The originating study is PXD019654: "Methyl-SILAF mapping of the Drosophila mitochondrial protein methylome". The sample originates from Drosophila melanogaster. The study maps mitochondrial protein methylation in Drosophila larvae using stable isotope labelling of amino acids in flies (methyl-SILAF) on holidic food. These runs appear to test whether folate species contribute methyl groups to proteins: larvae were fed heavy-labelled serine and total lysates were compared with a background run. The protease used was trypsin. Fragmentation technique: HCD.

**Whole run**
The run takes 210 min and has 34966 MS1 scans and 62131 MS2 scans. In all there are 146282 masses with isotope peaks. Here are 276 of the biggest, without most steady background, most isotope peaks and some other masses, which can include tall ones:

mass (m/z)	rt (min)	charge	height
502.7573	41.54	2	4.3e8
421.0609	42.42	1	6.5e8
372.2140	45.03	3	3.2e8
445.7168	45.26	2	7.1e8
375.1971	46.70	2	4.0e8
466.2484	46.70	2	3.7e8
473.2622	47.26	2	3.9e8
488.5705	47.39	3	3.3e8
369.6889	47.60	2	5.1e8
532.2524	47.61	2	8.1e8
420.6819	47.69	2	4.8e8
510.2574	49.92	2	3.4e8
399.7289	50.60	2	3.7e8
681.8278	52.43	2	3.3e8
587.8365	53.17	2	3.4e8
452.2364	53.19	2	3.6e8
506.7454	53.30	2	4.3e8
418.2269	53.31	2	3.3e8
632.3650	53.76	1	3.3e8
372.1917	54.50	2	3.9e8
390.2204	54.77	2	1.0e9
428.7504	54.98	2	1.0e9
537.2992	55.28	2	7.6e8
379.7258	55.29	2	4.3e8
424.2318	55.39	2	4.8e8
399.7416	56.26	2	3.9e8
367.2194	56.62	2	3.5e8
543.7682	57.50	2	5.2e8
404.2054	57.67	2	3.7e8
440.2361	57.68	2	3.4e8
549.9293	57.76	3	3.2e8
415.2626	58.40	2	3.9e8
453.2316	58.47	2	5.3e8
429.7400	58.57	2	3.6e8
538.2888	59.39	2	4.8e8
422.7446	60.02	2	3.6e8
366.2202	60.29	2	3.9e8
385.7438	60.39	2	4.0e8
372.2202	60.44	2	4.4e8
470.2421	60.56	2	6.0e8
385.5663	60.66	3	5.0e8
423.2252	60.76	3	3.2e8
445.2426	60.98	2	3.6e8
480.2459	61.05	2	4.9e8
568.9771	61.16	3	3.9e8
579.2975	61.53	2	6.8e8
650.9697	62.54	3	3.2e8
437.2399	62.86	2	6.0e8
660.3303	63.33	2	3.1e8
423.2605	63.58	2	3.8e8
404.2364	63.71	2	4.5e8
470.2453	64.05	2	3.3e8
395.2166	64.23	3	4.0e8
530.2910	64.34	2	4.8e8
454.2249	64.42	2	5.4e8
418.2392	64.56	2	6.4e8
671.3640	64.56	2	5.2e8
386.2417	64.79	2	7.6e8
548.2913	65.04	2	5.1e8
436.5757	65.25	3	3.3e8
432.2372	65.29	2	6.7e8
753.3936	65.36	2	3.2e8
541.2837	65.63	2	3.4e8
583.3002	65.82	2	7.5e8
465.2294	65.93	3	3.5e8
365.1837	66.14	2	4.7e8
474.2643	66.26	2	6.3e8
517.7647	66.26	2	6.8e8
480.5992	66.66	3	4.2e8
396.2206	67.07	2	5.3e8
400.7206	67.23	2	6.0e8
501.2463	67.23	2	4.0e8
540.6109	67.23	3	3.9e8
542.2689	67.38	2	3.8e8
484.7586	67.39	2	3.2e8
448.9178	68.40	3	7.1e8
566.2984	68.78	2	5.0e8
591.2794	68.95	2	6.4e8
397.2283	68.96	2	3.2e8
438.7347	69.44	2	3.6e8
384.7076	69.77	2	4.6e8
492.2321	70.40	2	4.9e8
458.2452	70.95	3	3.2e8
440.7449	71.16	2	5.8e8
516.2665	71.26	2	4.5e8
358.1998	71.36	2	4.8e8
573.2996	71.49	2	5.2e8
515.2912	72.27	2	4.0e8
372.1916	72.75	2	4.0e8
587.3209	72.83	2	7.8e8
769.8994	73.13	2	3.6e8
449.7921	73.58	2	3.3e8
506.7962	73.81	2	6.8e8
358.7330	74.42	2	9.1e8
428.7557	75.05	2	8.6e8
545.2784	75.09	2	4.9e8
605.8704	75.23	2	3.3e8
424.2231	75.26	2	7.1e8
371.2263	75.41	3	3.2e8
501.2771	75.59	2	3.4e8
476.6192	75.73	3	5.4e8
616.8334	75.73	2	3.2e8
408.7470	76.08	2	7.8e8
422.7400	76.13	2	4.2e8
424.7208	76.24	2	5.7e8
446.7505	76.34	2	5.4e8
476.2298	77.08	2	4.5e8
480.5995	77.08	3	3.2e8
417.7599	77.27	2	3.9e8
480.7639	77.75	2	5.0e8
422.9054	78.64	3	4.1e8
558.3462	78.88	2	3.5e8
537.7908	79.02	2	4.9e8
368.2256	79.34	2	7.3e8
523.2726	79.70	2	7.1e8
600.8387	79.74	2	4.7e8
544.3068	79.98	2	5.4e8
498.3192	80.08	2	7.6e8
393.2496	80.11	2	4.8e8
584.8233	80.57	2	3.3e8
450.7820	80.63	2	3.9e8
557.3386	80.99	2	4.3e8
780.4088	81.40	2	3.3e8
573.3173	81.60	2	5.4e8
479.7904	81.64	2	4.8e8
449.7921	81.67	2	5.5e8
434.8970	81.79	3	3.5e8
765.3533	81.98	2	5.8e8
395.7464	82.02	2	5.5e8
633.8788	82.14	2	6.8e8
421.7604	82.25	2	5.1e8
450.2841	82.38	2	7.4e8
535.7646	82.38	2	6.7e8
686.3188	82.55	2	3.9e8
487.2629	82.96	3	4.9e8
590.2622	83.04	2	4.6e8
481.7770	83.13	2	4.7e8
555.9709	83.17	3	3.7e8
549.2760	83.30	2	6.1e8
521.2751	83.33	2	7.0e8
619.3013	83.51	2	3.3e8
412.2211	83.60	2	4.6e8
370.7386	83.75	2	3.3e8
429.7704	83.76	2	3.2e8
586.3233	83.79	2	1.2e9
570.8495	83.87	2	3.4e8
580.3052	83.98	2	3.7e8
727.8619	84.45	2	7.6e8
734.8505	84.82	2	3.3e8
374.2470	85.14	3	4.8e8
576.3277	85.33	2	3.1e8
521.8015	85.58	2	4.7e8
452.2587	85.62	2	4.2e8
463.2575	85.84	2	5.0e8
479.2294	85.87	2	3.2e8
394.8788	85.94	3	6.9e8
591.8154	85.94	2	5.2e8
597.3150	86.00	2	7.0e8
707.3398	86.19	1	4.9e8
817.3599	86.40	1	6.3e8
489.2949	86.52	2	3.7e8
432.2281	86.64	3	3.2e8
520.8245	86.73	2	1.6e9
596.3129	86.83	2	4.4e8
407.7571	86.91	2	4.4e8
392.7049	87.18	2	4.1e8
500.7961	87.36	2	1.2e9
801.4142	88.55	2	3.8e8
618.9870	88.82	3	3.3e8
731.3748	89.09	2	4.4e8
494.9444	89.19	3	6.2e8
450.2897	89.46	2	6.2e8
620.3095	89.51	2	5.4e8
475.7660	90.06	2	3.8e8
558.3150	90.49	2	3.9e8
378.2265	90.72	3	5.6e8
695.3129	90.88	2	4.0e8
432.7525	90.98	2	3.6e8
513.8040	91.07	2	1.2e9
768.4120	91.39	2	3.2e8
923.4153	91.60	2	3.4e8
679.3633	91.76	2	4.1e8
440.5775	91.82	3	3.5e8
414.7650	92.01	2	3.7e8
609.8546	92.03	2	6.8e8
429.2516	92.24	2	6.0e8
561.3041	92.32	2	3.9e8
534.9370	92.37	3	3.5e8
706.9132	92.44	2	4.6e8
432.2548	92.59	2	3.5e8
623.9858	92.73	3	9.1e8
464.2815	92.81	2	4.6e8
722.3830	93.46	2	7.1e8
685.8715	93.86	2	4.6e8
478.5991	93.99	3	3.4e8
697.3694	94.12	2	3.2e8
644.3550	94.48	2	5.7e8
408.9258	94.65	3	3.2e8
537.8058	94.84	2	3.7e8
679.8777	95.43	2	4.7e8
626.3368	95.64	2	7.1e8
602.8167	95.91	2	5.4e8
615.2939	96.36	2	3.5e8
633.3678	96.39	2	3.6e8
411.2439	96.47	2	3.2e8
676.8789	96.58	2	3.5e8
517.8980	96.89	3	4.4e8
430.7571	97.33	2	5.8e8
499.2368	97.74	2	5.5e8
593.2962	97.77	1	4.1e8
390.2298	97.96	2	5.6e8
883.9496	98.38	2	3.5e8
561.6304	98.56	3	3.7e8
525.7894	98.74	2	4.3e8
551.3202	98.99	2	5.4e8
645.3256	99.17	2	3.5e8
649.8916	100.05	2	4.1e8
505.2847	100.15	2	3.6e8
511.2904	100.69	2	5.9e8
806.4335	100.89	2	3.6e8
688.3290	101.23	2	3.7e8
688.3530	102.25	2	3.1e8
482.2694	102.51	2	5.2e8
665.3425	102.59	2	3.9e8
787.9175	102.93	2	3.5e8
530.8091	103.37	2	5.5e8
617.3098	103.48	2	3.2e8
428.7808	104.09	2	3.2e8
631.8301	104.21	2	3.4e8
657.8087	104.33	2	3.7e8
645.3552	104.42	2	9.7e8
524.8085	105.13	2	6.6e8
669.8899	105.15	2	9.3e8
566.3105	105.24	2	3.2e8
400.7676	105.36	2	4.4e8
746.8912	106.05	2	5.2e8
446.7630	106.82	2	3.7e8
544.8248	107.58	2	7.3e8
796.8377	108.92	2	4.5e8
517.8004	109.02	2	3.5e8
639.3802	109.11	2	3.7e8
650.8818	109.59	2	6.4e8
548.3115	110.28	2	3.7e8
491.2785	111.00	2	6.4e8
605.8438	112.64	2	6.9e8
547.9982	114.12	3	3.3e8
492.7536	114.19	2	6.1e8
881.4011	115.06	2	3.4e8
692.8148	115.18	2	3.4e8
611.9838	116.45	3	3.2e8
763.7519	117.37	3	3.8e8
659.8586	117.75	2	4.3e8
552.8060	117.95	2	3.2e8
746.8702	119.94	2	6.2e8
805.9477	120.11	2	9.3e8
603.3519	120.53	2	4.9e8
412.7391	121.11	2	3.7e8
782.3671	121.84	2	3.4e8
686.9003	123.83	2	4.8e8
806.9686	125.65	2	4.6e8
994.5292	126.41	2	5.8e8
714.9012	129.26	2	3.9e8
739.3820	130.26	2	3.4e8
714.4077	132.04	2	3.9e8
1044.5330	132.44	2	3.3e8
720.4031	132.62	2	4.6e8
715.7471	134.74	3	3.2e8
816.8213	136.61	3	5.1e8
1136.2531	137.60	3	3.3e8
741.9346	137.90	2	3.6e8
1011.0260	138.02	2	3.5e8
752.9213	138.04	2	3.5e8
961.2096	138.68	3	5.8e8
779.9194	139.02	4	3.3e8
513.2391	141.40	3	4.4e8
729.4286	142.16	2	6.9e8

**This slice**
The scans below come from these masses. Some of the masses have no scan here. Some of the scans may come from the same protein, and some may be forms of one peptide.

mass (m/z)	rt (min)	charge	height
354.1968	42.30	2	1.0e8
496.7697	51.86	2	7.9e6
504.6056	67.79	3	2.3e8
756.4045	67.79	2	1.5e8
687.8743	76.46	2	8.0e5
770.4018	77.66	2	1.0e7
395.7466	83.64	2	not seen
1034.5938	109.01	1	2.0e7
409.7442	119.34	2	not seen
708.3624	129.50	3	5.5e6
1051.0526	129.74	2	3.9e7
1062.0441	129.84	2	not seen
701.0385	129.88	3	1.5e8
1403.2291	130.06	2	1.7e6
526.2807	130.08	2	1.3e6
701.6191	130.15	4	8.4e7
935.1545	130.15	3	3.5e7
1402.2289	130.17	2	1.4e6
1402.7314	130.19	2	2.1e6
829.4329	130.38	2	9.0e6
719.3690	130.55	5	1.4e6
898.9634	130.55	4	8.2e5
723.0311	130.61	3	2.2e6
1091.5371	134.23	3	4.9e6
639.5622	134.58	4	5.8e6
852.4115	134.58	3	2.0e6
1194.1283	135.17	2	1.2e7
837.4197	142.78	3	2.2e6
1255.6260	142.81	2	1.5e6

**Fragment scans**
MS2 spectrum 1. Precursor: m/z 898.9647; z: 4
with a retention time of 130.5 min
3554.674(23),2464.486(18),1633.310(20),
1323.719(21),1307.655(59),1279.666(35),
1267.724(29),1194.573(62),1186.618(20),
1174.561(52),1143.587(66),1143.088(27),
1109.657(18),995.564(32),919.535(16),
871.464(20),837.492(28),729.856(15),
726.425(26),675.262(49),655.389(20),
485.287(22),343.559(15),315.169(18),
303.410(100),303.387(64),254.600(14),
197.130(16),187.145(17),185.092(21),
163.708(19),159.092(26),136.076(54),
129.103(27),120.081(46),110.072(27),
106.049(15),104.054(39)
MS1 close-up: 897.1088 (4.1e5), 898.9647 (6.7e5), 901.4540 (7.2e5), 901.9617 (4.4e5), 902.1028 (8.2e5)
Suggested sequence: FWQGNREIYIPSPSWGNHVAIFEHAGLPVNR via the M+1 peak
Match probability: 0.60
Alternative assignments: none
Identified fragments:
H immonium: 110.072
F immonium: 120.081
Y immonium: 136.076
W immonium: 159.092
y4: 485.287
y6: 655.389
y7: 726.425
y21^2+: 1143.088
y21^2+ iso1: 1143.587
b9: 1194.573
a10: 1279.666
b10: 1307.655
y12: 1323.719

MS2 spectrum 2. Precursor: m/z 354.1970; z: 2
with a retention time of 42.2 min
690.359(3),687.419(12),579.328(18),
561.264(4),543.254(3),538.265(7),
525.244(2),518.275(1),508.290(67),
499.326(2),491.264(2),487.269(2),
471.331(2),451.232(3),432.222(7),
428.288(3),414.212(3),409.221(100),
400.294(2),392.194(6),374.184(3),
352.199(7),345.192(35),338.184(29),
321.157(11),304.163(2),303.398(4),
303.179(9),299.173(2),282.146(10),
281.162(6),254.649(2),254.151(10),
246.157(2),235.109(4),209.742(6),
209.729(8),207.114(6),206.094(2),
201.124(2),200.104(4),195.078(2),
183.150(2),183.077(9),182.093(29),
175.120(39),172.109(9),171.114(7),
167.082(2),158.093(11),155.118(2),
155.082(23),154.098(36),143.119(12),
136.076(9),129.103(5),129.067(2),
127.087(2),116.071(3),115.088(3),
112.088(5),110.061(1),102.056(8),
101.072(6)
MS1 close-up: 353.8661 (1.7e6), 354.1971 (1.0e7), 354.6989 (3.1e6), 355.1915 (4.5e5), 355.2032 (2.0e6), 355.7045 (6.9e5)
Suggested sequence: LGAGAYR
Match probability: 0.80
Alternative assignments: none
Identified fragments:
GA-CO internal: 101.072
R-NH3 immonium: 112.088
GA internal: 129.067
Y immonium: 136.076
a2: 143.119
y1-NH3: 158.093
b2: 171.114
y1: 175.120
AGA internal: 200.104
AY-CO internal: 207.114
AY internal: 235.109
b4-H2O: 281.162
b4: 299.173
y2-NH3: 321.157
y2: 338.184
precursor-H2O^2+: 345.192
b5-H2O: 352.199
y3-NH3: 392.194
y3: 409.221

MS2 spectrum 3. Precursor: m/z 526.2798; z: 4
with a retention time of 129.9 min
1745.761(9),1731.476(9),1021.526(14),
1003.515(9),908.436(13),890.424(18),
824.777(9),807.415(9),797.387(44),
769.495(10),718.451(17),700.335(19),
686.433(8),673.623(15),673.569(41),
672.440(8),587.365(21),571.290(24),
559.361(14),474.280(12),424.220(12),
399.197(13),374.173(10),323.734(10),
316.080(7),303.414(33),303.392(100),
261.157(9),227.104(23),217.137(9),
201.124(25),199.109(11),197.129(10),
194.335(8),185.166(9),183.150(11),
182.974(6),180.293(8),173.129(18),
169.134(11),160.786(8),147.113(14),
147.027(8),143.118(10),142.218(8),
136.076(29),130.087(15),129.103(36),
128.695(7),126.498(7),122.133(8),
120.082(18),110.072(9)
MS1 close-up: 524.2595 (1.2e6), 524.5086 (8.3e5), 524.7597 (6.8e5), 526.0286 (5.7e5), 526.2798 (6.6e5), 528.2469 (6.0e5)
Suggested sequence: SLDKEYATIIGIPEFYNK via the M+1 peak
Match probability: 0.99
Alternative assignments: none
Identified fragments:
F immonium: 120.082
y1-H2O: 129.103
y1-NH3: 130.087
Y immonium: 136.076
y1: 147.113
a2: 173.129
b2: 201.124
y2: 261.157
PEF internal: 374.173
y6^2+: 399.197
y3: 424.220
y4: 571.290
y5: 700.335
y6: 797.387
b8-H2O: 890.424
b8: 908.436
b9-H2O: 1003.515
b9: 1021.526

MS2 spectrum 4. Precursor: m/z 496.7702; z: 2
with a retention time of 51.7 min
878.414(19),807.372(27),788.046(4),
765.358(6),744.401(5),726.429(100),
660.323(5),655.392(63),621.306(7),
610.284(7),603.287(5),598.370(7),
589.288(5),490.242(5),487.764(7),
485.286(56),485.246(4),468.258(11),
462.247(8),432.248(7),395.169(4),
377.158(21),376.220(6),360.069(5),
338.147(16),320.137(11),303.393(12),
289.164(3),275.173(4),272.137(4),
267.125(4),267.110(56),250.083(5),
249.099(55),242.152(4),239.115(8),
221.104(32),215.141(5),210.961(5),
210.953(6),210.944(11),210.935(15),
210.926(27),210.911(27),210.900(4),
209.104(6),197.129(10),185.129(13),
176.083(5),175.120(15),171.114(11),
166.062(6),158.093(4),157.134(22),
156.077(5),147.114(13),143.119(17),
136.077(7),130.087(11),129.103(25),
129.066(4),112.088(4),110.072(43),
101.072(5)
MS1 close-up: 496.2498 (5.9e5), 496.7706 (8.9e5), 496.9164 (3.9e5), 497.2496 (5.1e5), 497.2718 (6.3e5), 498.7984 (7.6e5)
Suggested sequence: EHAGLPVNR
Match probability: 0.99
Alternative assignments: none
Identified fragments:
AG-CO internal: 101.072
H immonium: 110.072
R-NH3 immonium: 112.088
AG internal: 129.066
GL-CO internal: 143.119
y1-NH3: 158.093
GL internal: 171.114
y1: 175.120
PV internal: 197.129
HA internal: 209.104
a2: 239.115
AGL internal: 242.152
b2-H2O: 249.099
b2: 267.110
y2-NH3: 272.137
y2: 289.164
b3-H2O: 320.137
b3: 338.147
b4-H2O: 377.158
b4: 395.169
y8^2+: 432.248
y4-NH3: 468.258
y4: 485.286
precursor-H2O^2+: 487.764
b5-H2O: 490.242
y5: 598.370
y6: 655.392
y7: 726.429

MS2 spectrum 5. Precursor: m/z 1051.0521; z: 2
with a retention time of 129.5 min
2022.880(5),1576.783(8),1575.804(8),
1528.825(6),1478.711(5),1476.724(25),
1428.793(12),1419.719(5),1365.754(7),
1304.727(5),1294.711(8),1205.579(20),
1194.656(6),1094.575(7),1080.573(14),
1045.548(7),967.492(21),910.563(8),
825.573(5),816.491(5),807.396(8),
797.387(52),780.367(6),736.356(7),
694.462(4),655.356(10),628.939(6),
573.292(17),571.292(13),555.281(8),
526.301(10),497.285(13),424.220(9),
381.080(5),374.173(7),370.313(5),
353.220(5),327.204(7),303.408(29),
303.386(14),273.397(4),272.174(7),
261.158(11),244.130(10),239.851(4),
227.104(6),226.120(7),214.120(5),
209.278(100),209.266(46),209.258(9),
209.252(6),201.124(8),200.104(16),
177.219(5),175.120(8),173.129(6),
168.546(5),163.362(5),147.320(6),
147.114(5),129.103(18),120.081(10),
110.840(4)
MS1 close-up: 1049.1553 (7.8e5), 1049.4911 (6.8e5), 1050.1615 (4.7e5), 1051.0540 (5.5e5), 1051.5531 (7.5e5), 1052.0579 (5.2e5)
Suggested sequence: SLDKEYATIIGIPEFYNK
Match probability: 0.99
Alternative assignments: none
Identified fragments:
F immonium: 120.081
y1-H2O: 129.103
y1: 147.114
a2: 173.129
b2: 201.124
y2-NH3: 244.130
y2: 261.158
PEF internal: 374.173
y3: 424.220
b5-H2O: 555.281
y4: 571.292
b5: 573.292
b6: 736.356
y6-NH3: 780.367
y6: 797.387
b7: 807.396
y8: 967.492
y9: 1080.573
y11: 1294.711
b12: 1304.727
y12: 1365.754
y13: 1528.825

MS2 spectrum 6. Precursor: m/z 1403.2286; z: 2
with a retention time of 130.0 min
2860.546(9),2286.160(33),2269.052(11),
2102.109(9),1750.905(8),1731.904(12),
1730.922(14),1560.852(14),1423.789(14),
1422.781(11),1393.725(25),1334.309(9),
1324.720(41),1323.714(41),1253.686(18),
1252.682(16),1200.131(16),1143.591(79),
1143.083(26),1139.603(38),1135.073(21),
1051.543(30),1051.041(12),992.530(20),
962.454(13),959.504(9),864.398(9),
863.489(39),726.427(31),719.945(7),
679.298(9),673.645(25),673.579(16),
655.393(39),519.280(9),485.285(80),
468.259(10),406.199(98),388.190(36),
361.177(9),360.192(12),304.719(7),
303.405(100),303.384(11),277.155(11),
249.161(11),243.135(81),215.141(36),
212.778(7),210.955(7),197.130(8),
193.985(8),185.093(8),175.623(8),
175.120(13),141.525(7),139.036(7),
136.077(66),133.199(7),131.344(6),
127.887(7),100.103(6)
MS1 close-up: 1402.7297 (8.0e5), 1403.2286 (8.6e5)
Suggested sequence: EIYIPSPSWGN[Deamidated]HVAIFEHAGLPVNR via the M+1 peak
Match probability: 0.70
Alternative assignments: EIYIPSPSWGNHVAIFEHAGLPVNR via the M+2 peak - 0.20
Identified fragments under the best match:
Y immonium: 136.077
y1: 175.120
PS internal: 185.093
PV internal: 197.130
a2: 215.141
b2: 243.135
IY-CO internal: 249.161
IY internal: 277.155
b3-H2O: 388.190
b3: 406.199
y4-NH3: 468.259
y4: 485.285
b4: 519.280
y6: 655.393
y7: 726.427
y8: 863.489
y17^2+: 959.504
y9: 992.530
y19^2+: 1051.543
y21-NH3^2+: 1135.073
y10: 1139.603
y21^2+: 1143.591
y22^2+: 1200.131
y11: 1252.682
y11 iso1: 1253.686
y12: 1323.714
y12 iso1: 1324.720
precursor-H2O^2+: 1393.725
y13: 1422.781
y13 iso1: 1423.789
y16: 1731.904
y21: 2286.160

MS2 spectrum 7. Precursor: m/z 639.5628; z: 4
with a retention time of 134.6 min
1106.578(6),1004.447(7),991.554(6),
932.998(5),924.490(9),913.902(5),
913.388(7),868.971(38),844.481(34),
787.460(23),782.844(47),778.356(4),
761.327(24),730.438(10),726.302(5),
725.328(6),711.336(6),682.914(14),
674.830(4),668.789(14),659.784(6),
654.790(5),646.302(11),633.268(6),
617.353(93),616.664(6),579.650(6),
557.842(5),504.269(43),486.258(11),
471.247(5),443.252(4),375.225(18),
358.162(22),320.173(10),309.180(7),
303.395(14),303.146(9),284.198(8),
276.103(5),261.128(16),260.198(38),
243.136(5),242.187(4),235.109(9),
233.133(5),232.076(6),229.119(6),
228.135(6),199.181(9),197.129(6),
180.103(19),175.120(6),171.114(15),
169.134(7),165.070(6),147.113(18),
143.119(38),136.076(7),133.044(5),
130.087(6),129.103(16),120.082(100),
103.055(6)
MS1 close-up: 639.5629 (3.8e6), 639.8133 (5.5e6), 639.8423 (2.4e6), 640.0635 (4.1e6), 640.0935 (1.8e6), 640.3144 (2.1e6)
Suggested sequence: YRYYDKDTC[Carbamidomethyl]ALDFGGLIEDLK
Match probability: 0.99
Alternative assignments: none
Identified fragments:
F immonium: 120.082
y1-H2O: 129.103
y1-NH3: 130.087
C(cam) immonium: 133.044
Y immonium: 136.076
GL-CO internal: 143.119
y1: 147.113
GL internal: 171.114
GGL internal: 228.135
LD internal: 229.119
C[Carbamidomethyl]A internal: 232.076
y2-H2O: 242.187
IE internal: 243.136
y2: 260.198
GLI internal: 284.198
b2-NH3: 303.146
y5^2+: 309.180
b2: 320.173
IED internal: 358.162
y3: 375.225
LIED internal: 471.247
y4-H2O: 486.258
y4: 504.269
y5: 617.353
b9^2+: 633.268
b4: 646.302
b10-H2O^2+: 659.784
b10^2+: 668.789
b11^2+: 725.328
y6: 730.438
b5: 761.327
b12^2+: 782.844
y7: 787.460
y8: 844.481
y9: 991.554
b7: 1004.447
y10: 1106.578

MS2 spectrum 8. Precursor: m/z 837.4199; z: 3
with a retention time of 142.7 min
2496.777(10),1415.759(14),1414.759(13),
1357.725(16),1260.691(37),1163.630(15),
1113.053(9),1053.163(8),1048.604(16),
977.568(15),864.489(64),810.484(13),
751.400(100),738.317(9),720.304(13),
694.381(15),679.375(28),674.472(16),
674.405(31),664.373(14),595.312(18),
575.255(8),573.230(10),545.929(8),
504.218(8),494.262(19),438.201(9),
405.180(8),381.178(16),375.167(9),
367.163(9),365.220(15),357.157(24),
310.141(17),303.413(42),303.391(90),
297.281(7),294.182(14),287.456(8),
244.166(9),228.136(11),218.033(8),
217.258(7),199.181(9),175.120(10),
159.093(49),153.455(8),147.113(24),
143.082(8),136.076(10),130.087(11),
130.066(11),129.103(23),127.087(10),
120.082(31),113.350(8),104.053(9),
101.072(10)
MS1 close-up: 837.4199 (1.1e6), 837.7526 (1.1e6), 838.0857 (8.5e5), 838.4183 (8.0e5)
Suggested sequence: STWFSEVQMGPPDAILGVTEAFK
Match probability: 0.99
Alternative assignments: none
Identified fragments:
Q immonium: 101.072
M immonium: 104.053
F immonium: 120.082
y1-H2O: 129.103
y1-NH3: 130.087
y1: 147.113
W immonium: 159.093
VQ internal: 228.136
y2: 294.182
PPD internal: 310.141
b3-H2O: 357.157
y3: 365.220
GPPD internal: 367.163
b3: 375.167
PPDA internal: 381.178
y4: 494.262
b4-H2O: 504.218
y5: 595.312
y13^2+: 679.375
y6: 694.381
b6-H2O: 720.304
b6: 738.317
y7: 751.400
y8: 864.489
y9: 977.568
y10: 1048.604
y11: 1163.630
y12: 1260.691
y13: 1357.725
y14: 1414.759
y14 iso1: 1415.759

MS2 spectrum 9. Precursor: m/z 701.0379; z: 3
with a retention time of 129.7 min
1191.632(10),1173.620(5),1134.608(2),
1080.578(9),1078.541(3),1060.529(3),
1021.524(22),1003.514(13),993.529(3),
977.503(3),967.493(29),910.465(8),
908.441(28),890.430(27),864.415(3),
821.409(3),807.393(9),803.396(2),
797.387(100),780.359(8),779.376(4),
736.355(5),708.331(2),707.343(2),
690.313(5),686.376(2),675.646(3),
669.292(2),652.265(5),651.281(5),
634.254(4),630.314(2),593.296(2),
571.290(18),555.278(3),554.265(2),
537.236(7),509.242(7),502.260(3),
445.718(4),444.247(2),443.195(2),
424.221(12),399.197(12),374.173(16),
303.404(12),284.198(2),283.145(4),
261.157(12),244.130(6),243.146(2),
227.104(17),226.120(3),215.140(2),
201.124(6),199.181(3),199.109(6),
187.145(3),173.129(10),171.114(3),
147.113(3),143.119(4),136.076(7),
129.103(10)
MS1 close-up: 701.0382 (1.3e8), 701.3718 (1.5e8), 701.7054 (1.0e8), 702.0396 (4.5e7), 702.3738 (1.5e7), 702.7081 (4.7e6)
Same neutral mass as scan 5, in a different charge state and at about the same time. Shared peaks include scan 5's b7, y1, y2, y3, y4, y6, y8 and y9.
Suggested sequence: SLDKEYATIIGIPEFYNK
Match probability: 0.99
Alternative assignments: none
Identified fragments:
y1-H2O: 129.103
Y immonium: 136.076
IG-CO internal: 143.119
y1: 147.113
IG internal: 171.114
a2: 173.129
TI-CO internal: 187.145
PE-CO internal: 199.109
b2: 201.124
TI internal: 215.140
PE internal: 227.104
y2-H2O: 243.146
y2-NH3: 244.130
y2: 261.157
IIG internal: 284.198
PEF internal: 374.173
y6^2+: 399.197
y3: 424.221
b4: 444.247
b8-H2O^2+: 445.718
b9-H2O^2+: 502.260
PEFY internal: 537.236
y4-NH3: 554.265
b5-H2O: 555.278
y4: 571.290
PEFYN internal: 651.281
b6: 736.355
y6-H2O: 779.376
y6-NH3: 780.359
y6: 797.387
b7: 807.393
b8-H2O: 890.430
b8: 908.441
y7: 910.465
y8: 967.493
a9: 993.529
b9-H2O: 1003.514
b9: 1021.524
y9: 1080.578
b10: 1134.608
b11-H2O: 1173.620
b11: 1191.632

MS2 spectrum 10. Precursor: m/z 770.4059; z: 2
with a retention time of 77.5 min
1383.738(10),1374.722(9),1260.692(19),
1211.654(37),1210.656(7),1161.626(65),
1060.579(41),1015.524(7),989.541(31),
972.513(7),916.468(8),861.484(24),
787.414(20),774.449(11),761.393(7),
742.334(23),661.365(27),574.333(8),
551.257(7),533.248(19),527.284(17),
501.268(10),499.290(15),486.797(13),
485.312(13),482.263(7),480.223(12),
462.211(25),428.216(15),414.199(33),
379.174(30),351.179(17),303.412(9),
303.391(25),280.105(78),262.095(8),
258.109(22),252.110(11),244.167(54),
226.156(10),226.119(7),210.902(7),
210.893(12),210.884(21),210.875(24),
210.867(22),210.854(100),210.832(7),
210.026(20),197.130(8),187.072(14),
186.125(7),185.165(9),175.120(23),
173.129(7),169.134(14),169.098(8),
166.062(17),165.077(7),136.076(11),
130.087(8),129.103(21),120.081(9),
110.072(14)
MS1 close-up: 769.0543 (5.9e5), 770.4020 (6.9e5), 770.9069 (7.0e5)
Suggested sequence: [Formyl]-HNVTAQSISGTGALR
Match probability: 0.90
Alternative assignments: none
Identified fragments:
H immonium: 110.072
b1: 166.062
y1: 175.120
a2: 252.110
b2-H2O: 262.095
b2: 280.105
a3: 351.179
b3: 379.174
b4-H2O: 462.211
b4: 480.223
b5-H2O: 533.248
b5: 551.257
y6: 574.333
y7: 661.365
precursor-H2O^2+: 761.393
y8: 774.449
y9: 861.484
y10-NH3: 972.513
y10: 989.541
y11: 1060.579
y12: 1161.626
y13: 1260.692

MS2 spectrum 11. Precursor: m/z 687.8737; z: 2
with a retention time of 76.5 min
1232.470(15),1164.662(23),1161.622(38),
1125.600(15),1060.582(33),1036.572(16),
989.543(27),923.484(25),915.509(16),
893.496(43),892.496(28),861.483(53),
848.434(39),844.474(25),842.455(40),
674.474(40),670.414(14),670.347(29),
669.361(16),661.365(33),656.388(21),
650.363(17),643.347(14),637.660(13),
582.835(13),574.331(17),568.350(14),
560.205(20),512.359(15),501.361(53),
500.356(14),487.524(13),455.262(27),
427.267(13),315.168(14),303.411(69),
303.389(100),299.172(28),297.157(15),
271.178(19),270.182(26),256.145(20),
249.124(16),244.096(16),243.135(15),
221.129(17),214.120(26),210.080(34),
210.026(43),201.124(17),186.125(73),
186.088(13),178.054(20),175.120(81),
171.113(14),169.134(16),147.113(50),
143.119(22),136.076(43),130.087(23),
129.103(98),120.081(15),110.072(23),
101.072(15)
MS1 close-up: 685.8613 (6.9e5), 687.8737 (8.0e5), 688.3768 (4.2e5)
Relative to scan 10, this peptide measures about 165.06 Da lighter. Shared peaks include that scan's y1, y6, y7, y9, y10, y11 and y12.
Suggested sequence: NVTAQSISGTGALR
Match probability: 0.99
Alternative assignments: none
Identified fragments:
Q immonium: 101.072
y1: 175.120
a2: 186.125
b2: 214.120
y2-NH3: 271.178
b3-H2O: 297.157
b3: 315.168
y6: 574.331
y7: 661.365
y9: 861.483
y10: 989.543
y11: 1060.582
y12: 1161.622

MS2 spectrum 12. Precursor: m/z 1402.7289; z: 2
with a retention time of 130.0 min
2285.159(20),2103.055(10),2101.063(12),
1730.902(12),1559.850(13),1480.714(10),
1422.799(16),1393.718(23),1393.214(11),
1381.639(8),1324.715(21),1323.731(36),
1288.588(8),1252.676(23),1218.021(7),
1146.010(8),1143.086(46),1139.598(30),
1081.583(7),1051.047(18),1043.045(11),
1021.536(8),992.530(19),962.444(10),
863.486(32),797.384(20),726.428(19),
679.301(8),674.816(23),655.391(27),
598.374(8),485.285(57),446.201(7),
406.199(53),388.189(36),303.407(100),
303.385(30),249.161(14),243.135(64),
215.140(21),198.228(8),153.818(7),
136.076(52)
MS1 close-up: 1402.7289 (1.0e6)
Suggested sequence: EIYIPSPSWGNHVAIFEHAGLPVNR via the M+1 peak
Match probability: 0.99
Alternative assignments: none
Identified fragments:
Y immonium: 136.076
a2: 215.140
b2: 243.135
b3-H2O: 388.189
b3: 406.199
y4: 485.285
y5: 598.374
y6: 655.391
PSWGNH internal: 679.301
y7: 726.428
y8: 863.486
y9: 992.530
y19^2+: 1051.047
y10: 1139.598
y21^2+: 1143.086
y11: 1252.676
y12: 1323.731
b12: 1381.639
precursor-H2O^2+: 1393.214
precursor-NH3^2+: 1393.718
y13: 1422.799
b13: 1480.714
y14: 1559.850
y16: 1730.902
y19: 2101.063
y21: 2285.159

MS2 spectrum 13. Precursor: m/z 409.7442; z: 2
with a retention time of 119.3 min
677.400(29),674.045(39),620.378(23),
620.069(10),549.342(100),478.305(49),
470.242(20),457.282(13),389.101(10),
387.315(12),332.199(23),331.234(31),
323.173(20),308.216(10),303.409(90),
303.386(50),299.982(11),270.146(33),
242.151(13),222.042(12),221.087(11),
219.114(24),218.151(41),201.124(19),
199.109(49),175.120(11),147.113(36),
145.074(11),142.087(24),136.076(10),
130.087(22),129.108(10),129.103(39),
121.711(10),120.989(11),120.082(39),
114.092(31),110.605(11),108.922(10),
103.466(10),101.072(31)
Suggested sequence: [Formyl]-IGAAFLAK
Match probability: 0.85
Alternative assignments: none
Identified fragments:
a1: 114.092
F immonium: 120.082
y1-H2O: 129.103
y1-NH3: 130.087
b1: 142.087
y1: 147.113
b2: 199.109
y2-NH3: 201.124
y2: 218.151
AF internal: 219.114
a3: 242.151
b3: 270.146
b4-H2O: 323.173
y3: 331.234
AFL internal: 332.199
b5-H2O: 470.242
y4: 478.305
y5: 549.342
y6: 620.378
y7: 677.400

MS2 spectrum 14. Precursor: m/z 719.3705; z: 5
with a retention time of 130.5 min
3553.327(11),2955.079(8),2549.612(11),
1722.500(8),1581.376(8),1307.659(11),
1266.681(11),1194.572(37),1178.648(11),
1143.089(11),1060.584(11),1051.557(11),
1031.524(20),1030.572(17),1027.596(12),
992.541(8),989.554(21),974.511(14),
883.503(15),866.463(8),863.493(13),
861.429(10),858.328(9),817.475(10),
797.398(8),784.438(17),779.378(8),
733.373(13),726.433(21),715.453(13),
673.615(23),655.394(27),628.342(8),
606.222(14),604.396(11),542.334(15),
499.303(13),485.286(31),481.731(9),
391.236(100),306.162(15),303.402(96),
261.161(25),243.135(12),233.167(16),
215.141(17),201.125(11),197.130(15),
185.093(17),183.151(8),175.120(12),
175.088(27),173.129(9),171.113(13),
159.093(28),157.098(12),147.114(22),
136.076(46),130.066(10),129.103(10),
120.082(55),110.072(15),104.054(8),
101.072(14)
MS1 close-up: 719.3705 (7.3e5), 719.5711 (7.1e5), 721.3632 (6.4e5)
Suggested sequence: FWQGNREIYIPSPSWGNHVAIFEHAGLPVNR via the M+1 peak
Match probability: 0.75
Alternative assignments: FWQGNREIYIPSPSWGN[Deamidated]HVAIFEHAGLPVNR - 0.10
Identified fragments under the best match:
Q immonium: 101.072
H immonium: 110.072
F immonium: 120.082
Y immonium: 136.076
W immonium: 159.093
y1: 175.120
a2: 306.162
y4: 485.286
y6: 655.394
y7: 726.433
y8: 863.493
y9-H2O: 974.511
y9: 992.541
b8: 1031.524
y21^2+: 1143.089
b9: 1194.572
b10: 1307.659

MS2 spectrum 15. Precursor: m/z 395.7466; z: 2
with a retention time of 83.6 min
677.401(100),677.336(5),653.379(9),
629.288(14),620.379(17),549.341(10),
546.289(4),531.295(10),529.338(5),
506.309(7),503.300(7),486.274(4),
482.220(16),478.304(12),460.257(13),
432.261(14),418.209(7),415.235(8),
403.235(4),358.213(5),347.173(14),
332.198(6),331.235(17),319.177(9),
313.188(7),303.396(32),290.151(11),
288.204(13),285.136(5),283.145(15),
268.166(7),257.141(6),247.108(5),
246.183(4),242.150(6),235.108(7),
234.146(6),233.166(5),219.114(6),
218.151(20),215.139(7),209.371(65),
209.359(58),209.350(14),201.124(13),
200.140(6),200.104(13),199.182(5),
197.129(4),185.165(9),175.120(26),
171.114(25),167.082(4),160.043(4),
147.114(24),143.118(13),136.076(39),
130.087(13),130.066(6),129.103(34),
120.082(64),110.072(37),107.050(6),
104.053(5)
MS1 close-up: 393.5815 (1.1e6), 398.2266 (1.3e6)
Compared with scan 13, this peptide measures about 28.00 Da lighter. The peaks in common include scan 13's y1, y2, y3, y4, y5, y6 and y7. Moved by the same mass: that scan's b2 to 171.114, b3 to 242.150.
Suggested sequence: IGAAFLAK
Match probability: 0.99
Alternative assignments: none
Identified fragments:
F immonium: 120.082
y1-H2O: 129.103
y1-NH3: 130.087
a2: 143.118
y1: 147.114
b2: 171.114
GAA internal: 200.104
y2-H2O: 200.140
y2-NH3: 201.124
y2: 218.151
b3: 242.150
AAF internal: 290.151
b4: 313.188
y3: 331.235
AFL internal: 332.198
GAAF internal: 347.173
AAFL internal: 403.235
a5: 432.261
b5: 460.257
y4: 478.304
y5: 549.341
y6: 620.379
y7: 677.401

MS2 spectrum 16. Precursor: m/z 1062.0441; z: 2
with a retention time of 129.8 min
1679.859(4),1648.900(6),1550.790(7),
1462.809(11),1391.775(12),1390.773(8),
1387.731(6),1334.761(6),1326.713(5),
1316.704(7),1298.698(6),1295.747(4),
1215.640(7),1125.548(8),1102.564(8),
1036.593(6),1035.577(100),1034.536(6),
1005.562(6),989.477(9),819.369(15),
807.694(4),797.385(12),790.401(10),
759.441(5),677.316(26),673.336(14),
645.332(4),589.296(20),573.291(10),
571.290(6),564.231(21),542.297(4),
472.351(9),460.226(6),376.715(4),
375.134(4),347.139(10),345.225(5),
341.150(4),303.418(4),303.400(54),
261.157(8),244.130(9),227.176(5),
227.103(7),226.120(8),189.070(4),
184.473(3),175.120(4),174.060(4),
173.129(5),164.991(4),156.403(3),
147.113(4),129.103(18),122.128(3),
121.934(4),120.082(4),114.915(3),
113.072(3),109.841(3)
Relative to scan 9, the neutral mass is about 21.98 Da heavier. Recurring here: scan 9's y1, y2 and y4. Shifted by that mass: that scan's y6 to 819.369, y8 to 989.477, y9 to 1102.564.
Suggested sequence: SLDKEYATIIGIPEFYNK with a sodium ion in place of a proton (+21.982 Da); the site is not settled
Match probability: 0.90
Alternative assignments: none
Identified fragments:
F immonium: 120.082
y1-H2O: 129.103
y1: 147.113
a2: 173.129
y2-NH3: 244.130
y2: 261.157
y4: 571.290
b5: 573.291
y6: 819.369
y8: 989.477
y9: 1102.564
y10: 1215.640
y11: 1316.704
y12: 1387.731
y13: 1550.790

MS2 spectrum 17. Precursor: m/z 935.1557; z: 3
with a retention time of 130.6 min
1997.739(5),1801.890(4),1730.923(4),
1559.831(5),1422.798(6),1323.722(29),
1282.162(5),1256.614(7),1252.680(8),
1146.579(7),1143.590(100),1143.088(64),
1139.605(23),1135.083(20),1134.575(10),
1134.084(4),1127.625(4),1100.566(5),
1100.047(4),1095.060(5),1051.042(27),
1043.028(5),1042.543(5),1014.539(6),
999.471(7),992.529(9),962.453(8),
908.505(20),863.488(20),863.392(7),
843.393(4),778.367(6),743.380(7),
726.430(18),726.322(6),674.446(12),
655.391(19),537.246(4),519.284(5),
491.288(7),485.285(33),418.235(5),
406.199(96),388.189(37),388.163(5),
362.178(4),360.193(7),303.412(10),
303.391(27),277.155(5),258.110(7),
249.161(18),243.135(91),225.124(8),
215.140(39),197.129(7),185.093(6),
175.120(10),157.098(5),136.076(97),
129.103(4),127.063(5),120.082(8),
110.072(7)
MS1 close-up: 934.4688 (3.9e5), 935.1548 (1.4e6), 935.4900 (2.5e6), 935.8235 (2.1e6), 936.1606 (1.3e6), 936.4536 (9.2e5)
Relative to scan 4, the neutral mass is about 1810.92 Da heavier. Recurring here: that scan's y1, y4, y6 and y7.
Suggested sequence: EIYIPSPSWGNHVAIFEHAGLPVNR
Match probability: 0.99
Alternative assignments: none
Identified fragments:
H immonium: 110.072
F immonium: 120.082
Y immonium: 136.076
PS-CO internal: 157.098
y1: 175.120
PS internal: 185.093
PV internal: 197.129
a2: 215.140
b2-H2O: 225.124
b2: 243.135
IY-CO internal: 249.161
IY internal: 277.155
b3-H2O: 388.189
b3: 406.199
y4: 485.285
a4: 491.288
b4: 519.284
y6: 655.391
y7: 726.430
y8: 863.488
y9: 992.529
y19^2+: 1051.042
y21-H2O^2+: 1134.084
y21-NH3^2+: 1134.575
y21-NH3^2+ iso1: 1135.083
y10: 1139.605
y21^2+: 1143.088
y21^2+ iso1: 1143.590
y11: 1252.680
y12: 1323.722
y13: 1422.798
y16: 1730.923

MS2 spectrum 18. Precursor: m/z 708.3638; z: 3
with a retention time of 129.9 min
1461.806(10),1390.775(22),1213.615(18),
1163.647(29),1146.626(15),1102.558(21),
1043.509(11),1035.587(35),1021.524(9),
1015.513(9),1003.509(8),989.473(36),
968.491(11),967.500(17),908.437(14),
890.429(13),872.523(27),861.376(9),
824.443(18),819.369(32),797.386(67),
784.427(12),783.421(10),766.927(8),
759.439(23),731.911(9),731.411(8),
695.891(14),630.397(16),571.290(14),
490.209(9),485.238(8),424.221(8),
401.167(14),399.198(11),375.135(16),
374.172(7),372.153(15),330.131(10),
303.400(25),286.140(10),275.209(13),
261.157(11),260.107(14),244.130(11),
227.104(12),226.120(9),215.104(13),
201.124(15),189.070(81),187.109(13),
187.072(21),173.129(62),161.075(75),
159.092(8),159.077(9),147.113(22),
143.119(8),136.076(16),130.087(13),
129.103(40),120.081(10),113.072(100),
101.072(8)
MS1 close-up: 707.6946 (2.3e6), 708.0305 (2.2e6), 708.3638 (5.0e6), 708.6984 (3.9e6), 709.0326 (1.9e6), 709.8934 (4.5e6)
The same neutral mass and time as scan 16, whose y2, y4, y6, y8 and y9 recur. So it is probably the same peptide, though this scan can't settle it alone.
Suggested sequence: no peptide assigned

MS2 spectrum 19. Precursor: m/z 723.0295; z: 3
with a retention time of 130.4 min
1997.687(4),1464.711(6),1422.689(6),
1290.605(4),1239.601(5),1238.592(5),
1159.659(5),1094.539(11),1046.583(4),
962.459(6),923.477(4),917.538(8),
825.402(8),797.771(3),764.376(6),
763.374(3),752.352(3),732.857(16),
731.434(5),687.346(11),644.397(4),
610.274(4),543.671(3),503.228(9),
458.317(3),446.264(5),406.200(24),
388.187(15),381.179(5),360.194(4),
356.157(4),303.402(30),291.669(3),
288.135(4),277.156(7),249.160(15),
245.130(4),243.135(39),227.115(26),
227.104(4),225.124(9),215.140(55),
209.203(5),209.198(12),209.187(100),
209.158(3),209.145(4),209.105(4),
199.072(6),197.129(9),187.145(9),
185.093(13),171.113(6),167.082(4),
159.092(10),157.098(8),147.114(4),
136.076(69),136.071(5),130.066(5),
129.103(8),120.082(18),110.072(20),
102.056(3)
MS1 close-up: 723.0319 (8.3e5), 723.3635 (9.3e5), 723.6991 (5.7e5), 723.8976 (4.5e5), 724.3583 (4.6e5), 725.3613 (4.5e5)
Compared with scan 17, this peptide measures about 636.38 Da lighter. Shared peaks include that scan's b2 and b3. Shifted by that mass: that scan's y8 to 227.115 (y2 here), y9 to 356.157 (y3 here), y10 to 503.228 (y4 here), y12 to 687.346 (y6 here), y16 to 1094.539 (y10 here).
Suggested sequence: EIYIPSPSWGNHVAIFEHA
Match probability: 0.99
Alternative assignments: none
Identified fragments:
a1: 102.056
H immonium: 110.072
F immonium: 120.082
Y immonium: 136.076
PS-CO internal: 157.098
W immonium: 159.092
PS-H2O internal: 167.082
VA internal: 171.113
PS internal: 185.093
y2-H2O: 209.105
a2: 215.140
b2-H2O: 225.124
y2: 227.115
b2: 243.135
IY-CO internal: 249.160
IY internal: 277.156
y3: 356.157
b3-H2O: 388.187
b3: 406.200
y4: 503.228
y6: 687.346
y13^2+: 732.857
y8: 923.477
y10: 1094.539
y13: 1464.711

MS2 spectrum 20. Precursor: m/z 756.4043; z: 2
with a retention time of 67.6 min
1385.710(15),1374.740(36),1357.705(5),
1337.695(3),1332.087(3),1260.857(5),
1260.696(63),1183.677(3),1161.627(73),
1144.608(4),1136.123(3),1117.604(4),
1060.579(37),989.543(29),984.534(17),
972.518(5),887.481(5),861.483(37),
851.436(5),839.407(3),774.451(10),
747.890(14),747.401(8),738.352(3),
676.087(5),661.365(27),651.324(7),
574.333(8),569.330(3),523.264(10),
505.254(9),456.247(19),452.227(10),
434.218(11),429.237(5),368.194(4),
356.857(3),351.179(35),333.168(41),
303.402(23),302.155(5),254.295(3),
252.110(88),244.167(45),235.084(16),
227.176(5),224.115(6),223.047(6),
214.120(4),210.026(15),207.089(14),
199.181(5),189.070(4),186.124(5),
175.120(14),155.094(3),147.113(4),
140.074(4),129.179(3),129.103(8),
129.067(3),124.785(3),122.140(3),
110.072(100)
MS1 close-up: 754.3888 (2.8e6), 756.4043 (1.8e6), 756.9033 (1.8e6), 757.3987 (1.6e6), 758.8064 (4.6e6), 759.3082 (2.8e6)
Against scan 10, this peptide measures about 28.00 Da lighter. The peaks in common include scan 10's y6, y7, y8, y9, y10, y11, y12 and y13. Moved by the same mass: that scan's b3 to 351.179, b4 to 452.227, b5 to 523.264.
Suggested sequence: HNVTAQSISGTGALR
Match probability: 0.99
Alternative assignments: none
Identified fragments:
H immonium: 110.072
GA internal: 129.067
y1: 175.120
NV-CO internal: 186.124
NV internal: 214.120
a2: 224.115
b2-NH3: 235.084
b2: 252.110
b3-H2O: 333.168
b3: 351.179
b4-H2O: 434.218
b4: 452.227
b5-H2O: 505.254
b5: 523.264
y6: 574.333
b6: 651.324
y7: 661.365
b7: 738.352
precursor-H2O^2+: 747.401
precursor-NH3^2+: 747.890
y8: 774.451
b8: 851.436
y9: 861.483
y10-NH3: 972.518
y10: 989.543
y11: 1060.579
y12-NH3: 1144.608
y12: 1161.627
y13: 1260.696
b14: 1337.695
y14-NH3: 1357.705
y14: 1374.740

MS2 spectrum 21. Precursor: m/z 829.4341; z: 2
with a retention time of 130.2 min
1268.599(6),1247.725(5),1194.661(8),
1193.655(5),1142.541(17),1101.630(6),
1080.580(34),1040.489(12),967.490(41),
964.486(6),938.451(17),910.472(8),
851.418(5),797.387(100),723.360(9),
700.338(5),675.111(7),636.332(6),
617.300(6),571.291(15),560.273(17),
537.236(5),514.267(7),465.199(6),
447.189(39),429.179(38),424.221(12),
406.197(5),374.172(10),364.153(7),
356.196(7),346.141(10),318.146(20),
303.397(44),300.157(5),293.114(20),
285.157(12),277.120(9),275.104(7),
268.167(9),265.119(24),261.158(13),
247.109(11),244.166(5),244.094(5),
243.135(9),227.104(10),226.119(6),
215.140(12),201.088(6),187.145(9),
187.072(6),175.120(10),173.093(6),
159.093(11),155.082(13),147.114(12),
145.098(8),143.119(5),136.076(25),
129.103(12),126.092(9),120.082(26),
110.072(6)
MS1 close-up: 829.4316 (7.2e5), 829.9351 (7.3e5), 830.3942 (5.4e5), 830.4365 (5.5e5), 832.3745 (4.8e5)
Against scan 5, the neutral mass is about 443.24 Da lighter. The peaks in common include scan 5's y1, y2, y3, y4, y6, y8 and y9. Moved by the same mass: scan 5's b6 to 293.114 (b2 here), b7 to 364.153 (b3 here).
Suggested sequence: EYATIIGIPEFYNK
Match probability: 0.99
Alternative assignments: none
Identified fragments:
F immonium: 120.082
y1-H2O: 129.103
Y immonium: 136.076
AT-CO internal: 145.098
y1: 147.114
AT-H2O internal: 155.082
AT internal: 173.093
TI-CO internal: 187.145
TI internal: 215.140
PE internal: 227.104
y2: 261.158
a2: 265.119
GIP internal: 268.167
b2-H2O: 275.104
EF internal: 277.120
b2: 293.114
b3-H2O: 346.141
b3: 364.153
PEF internal: 374.172
y3: 424.221
b4-H2O: 447.189
b4: 465.199
PEFY internal: 537.236
b5-H2O: 560.273
y4: 571.291
y5: 700.338
y6: 797.387
y7: 910.472
y8: 967.490
y9: 1080.580
y10: 1193.655

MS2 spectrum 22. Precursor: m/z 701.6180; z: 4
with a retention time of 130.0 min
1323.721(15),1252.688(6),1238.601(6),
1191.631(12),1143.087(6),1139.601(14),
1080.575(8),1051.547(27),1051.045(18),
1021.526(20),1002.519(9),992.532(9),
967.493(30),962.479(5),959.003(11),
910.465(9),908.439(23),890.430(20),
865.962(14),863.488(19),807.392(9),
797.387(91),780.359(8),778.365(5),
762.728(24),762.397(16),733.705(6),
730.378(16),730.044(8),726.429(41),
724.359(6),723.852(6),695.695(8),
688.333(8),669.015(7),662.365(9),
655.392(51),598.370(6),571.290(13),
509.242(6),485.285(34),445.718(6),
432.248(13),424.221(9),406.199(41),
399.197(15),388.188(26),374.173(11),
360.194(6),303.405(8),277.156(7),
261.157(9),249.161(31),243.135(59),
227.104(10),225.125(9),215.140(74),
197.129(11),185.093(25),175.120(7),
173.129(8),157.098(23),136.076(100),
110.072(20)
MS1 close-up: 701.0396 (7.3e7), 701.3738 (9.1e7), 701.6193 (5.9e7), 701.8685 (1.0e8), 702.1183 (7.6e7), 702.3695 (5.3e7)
The same neutral mass as scan 17, in a different charge state. The peaks in common include that scan's y7, y8, y9, y10, y11, y12, y19^2+ and y21^2+.
Suggested sequence: EIYIPSPSWGNHVAIFEHAGLPVNR
Match probability: 0.99
Alternative assignments: none
Identified fragments:
H immonium: 110.072
Y immonium: 136.076
PS-CO internal: 157.098
y1: 175.120
PS internal: 185.093
PV internal: 197.129
a2: 215.140
b2-H2O: 225.125
b2: 243.135
IY-CO internal: 249.161
IY internal: 277.156
b3-H2O: 388.188
b3: 406.199
y8^2+: 432.248
y4: 485.285
y5: 598.370
y6: 655.392
y12^2+: 662.365
y7: 726.429
y20^3+: 730.044
y20^3+ iso1: 730.378
y21^3+: 762.397
y21^3+ iso1: 762.728
y8: 863.488
y16^2+: 865.962
y17^2+: 959.003
b17-NH3^2+: 962.479
y9: 992.532
y18^2+: 1002.519
y19^2+: 1051.045
y19^2+ iso1: 1051.547
y10: 1139.601
y21^2+: 1143.087
y11: 1252.688
y12: 1323.721
Probable second peptide in the scan: SLDKEYATIIGIPEFYNK (3+), giving y2 261.157, y3 424.221, y4 571.290, y6 797.387, b7 807.392, b8 908.439, y7 910.465, y8 967.493, b9 1021.526, y9 1080.575, b11 1191.631

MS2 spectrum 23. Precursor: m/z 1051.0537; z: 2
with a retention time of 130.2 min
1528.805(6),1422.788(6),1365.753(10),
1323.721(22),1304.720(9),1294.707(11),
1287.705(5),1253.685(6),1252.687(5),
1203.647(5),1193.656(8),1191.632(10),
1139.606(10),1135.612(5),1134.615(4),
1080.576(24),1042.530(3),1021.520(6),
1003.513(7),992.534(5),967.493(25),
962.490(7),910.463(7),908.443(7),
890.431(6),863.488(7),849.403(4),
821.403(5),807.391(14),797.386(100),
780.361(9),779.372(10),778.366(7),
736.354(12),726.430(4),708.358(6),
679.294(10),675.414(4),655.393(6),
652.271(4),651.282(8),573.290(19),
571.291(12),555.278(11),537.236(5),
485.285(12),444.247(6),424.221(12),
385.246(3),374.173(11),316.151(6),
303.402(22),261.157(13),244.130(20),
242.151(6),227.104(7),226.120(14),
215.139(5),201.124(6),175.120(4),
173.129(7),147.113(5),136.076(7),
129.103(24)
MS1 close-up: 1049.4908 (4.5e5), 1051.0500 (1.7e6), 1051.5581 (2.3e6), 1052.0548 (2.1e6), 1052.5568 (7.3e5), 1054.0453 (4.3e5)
Same neutral mass as scan 9, at another charge and at about the same time. Shared peaks include that scan's y1, y2, y3, y4, y6, y7, y8 and y9.
Suggested sequence: SLDKEYATIIGIPEFYNK
Match probability: 0.99
Alternative assignments: none
Identified fragments:
y1-H2O: 129.103
Y immonium: 136.076
y1: 147.113
a2: 173.129
b2: 201.124
TI internal: 215.139
PE internal: 227.104
y2-NH3: 244.130
y2: 261.157
b3: 316.151
PEF internal: 374.173
TIIG internal: 385.246
y3: 424.221
b4: 444.247
PEFY internal: 537.236
b5-H2O: 555.278
y4: 571.291
b5: 573.290
PEFYN internal: 651.282
a6: 708.358
b6: 736.354
y6-H2O: 779.372
y6-NH3: 780.361
y6: 797.386
b7: 807.391
b8-H2O: 890.431
b8: 908.443
y7: 910.463
y8: 967.493
b9-H2O: 1003.513
b9: 1021.520
precursor-NH3^2+: 1042.530
y9: 1080.576
b10: 1134.615
b10 iso1: 1135.612
b11: 1191.632
y10: 1193.656
y11: 1294.707
b12: 1304.720
y12: 1365.753
y13: 1528.805

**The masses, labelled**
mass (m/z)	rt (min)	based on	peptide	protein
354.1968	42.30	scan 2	LGAGAYR (uncertain)	Got2-RA, if the peptide is right
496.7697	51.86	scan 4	EHAGLPVNR	Got2-RA
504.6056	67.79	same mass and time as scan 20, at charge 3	HNVTAQSISGTGALR	Got2-RA
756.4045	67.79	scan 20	HNVTAQSISGTGALR	Got2-RA
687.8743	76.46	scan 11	NVTAQSISGTGALR	Got2-RA
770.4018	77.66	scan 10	[Formyl]-HNVTAQSISGTGALR	Got2-RA
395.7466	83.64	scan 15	IGAAFLAK	Got2-RA
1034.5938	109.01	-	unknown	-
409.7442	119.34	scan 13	[Formyl]-IGAAFLAK	Got2-RA
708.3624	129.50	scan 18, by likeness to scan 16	SLDKEYATIIGIPEFYNK + a sodium ion in place of a proton (+21.982 Da) (site open)	Got2-RA
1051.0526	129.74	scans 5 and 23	SLDKEYATIIGIPEFYNK	Got2-RA
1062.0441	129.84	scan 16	SLDKEYATIIGIPEFYNK with a sodium ion in place of a proton (+21.982 Da); the site is not settled	Got2-RA
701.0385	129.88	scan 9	SLDKEYATIIGIPEFYNK	Got2-RA
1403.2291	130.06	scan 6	EIYIPSPSWGN[Deamidated]HVAIFEHAGLPVNR via the M+1 peak (uncertain)	Got2-RA
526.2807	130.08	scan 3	SLDKEYATIIGIPEFYNK via the M+1 peak	Got2-RA
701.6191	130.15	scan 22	EIYIPSPSWGNHVAIFEHAGLPVNR	Got2-RA
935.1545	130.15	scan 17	EIYIPSPSWGNHVAIFEHAGLPVNR	Got2-RA
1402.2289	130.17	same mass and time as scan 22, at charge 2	EIYIPSPSWGNHVAIFEHAGLPVNR	Got2-RA
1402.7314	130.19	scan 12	EIYIPSPSWGNHVAIFEHAGLPVNR via the M+1 peak	Got2-RA
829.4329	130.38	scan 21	EYATIIGIPEFYNK	Got2-RA
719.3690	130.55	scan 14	FWQGNREIYIPSPSWGNHVAIFEHAGLPVNR via the M+1 peak (uncertain)	Got2-RA
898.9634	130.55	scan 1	FWQGNREIYIPSPSWGNHVAIFEHAGLPVNR via the M+1 peak (uncertain)	Got2-RA, if the peptide is right
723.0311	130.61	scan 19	EIYIPSPSWGNHVAIFEHA	Got2-RA
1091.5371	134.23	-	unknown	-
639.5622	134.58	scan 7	YRYYDKDTC[Carbamidomethyl]ALDFGGLIEDLK	Got2-RA
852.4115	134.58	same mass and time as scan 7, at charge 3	YRYYDKDTC[Carbamidomethyl]ALDFGGLIEDLK	Got2-RA
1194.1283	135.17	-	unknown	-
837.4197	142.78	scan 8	STWFSEVQMGPPDAILGVTEAFK	Got2-RA
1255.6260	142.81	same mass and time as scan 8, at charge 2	STWFSEVQMGPPDAILGVTEAFK	Got2-RA

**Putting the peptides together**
- Scans 3, 4, 5, 6, 7, 8, 9, 10, 11, 12, 13, 14, 15, 16, 17, 19, 20, 21, 22 and 23: 11 peptides of Aspartate aminotransferase (Got2-RA, H5V866). These scans cover residues 32-54, 93-110 and 127-201 of its 432 residues. Scans 1 and 2 may belong here too.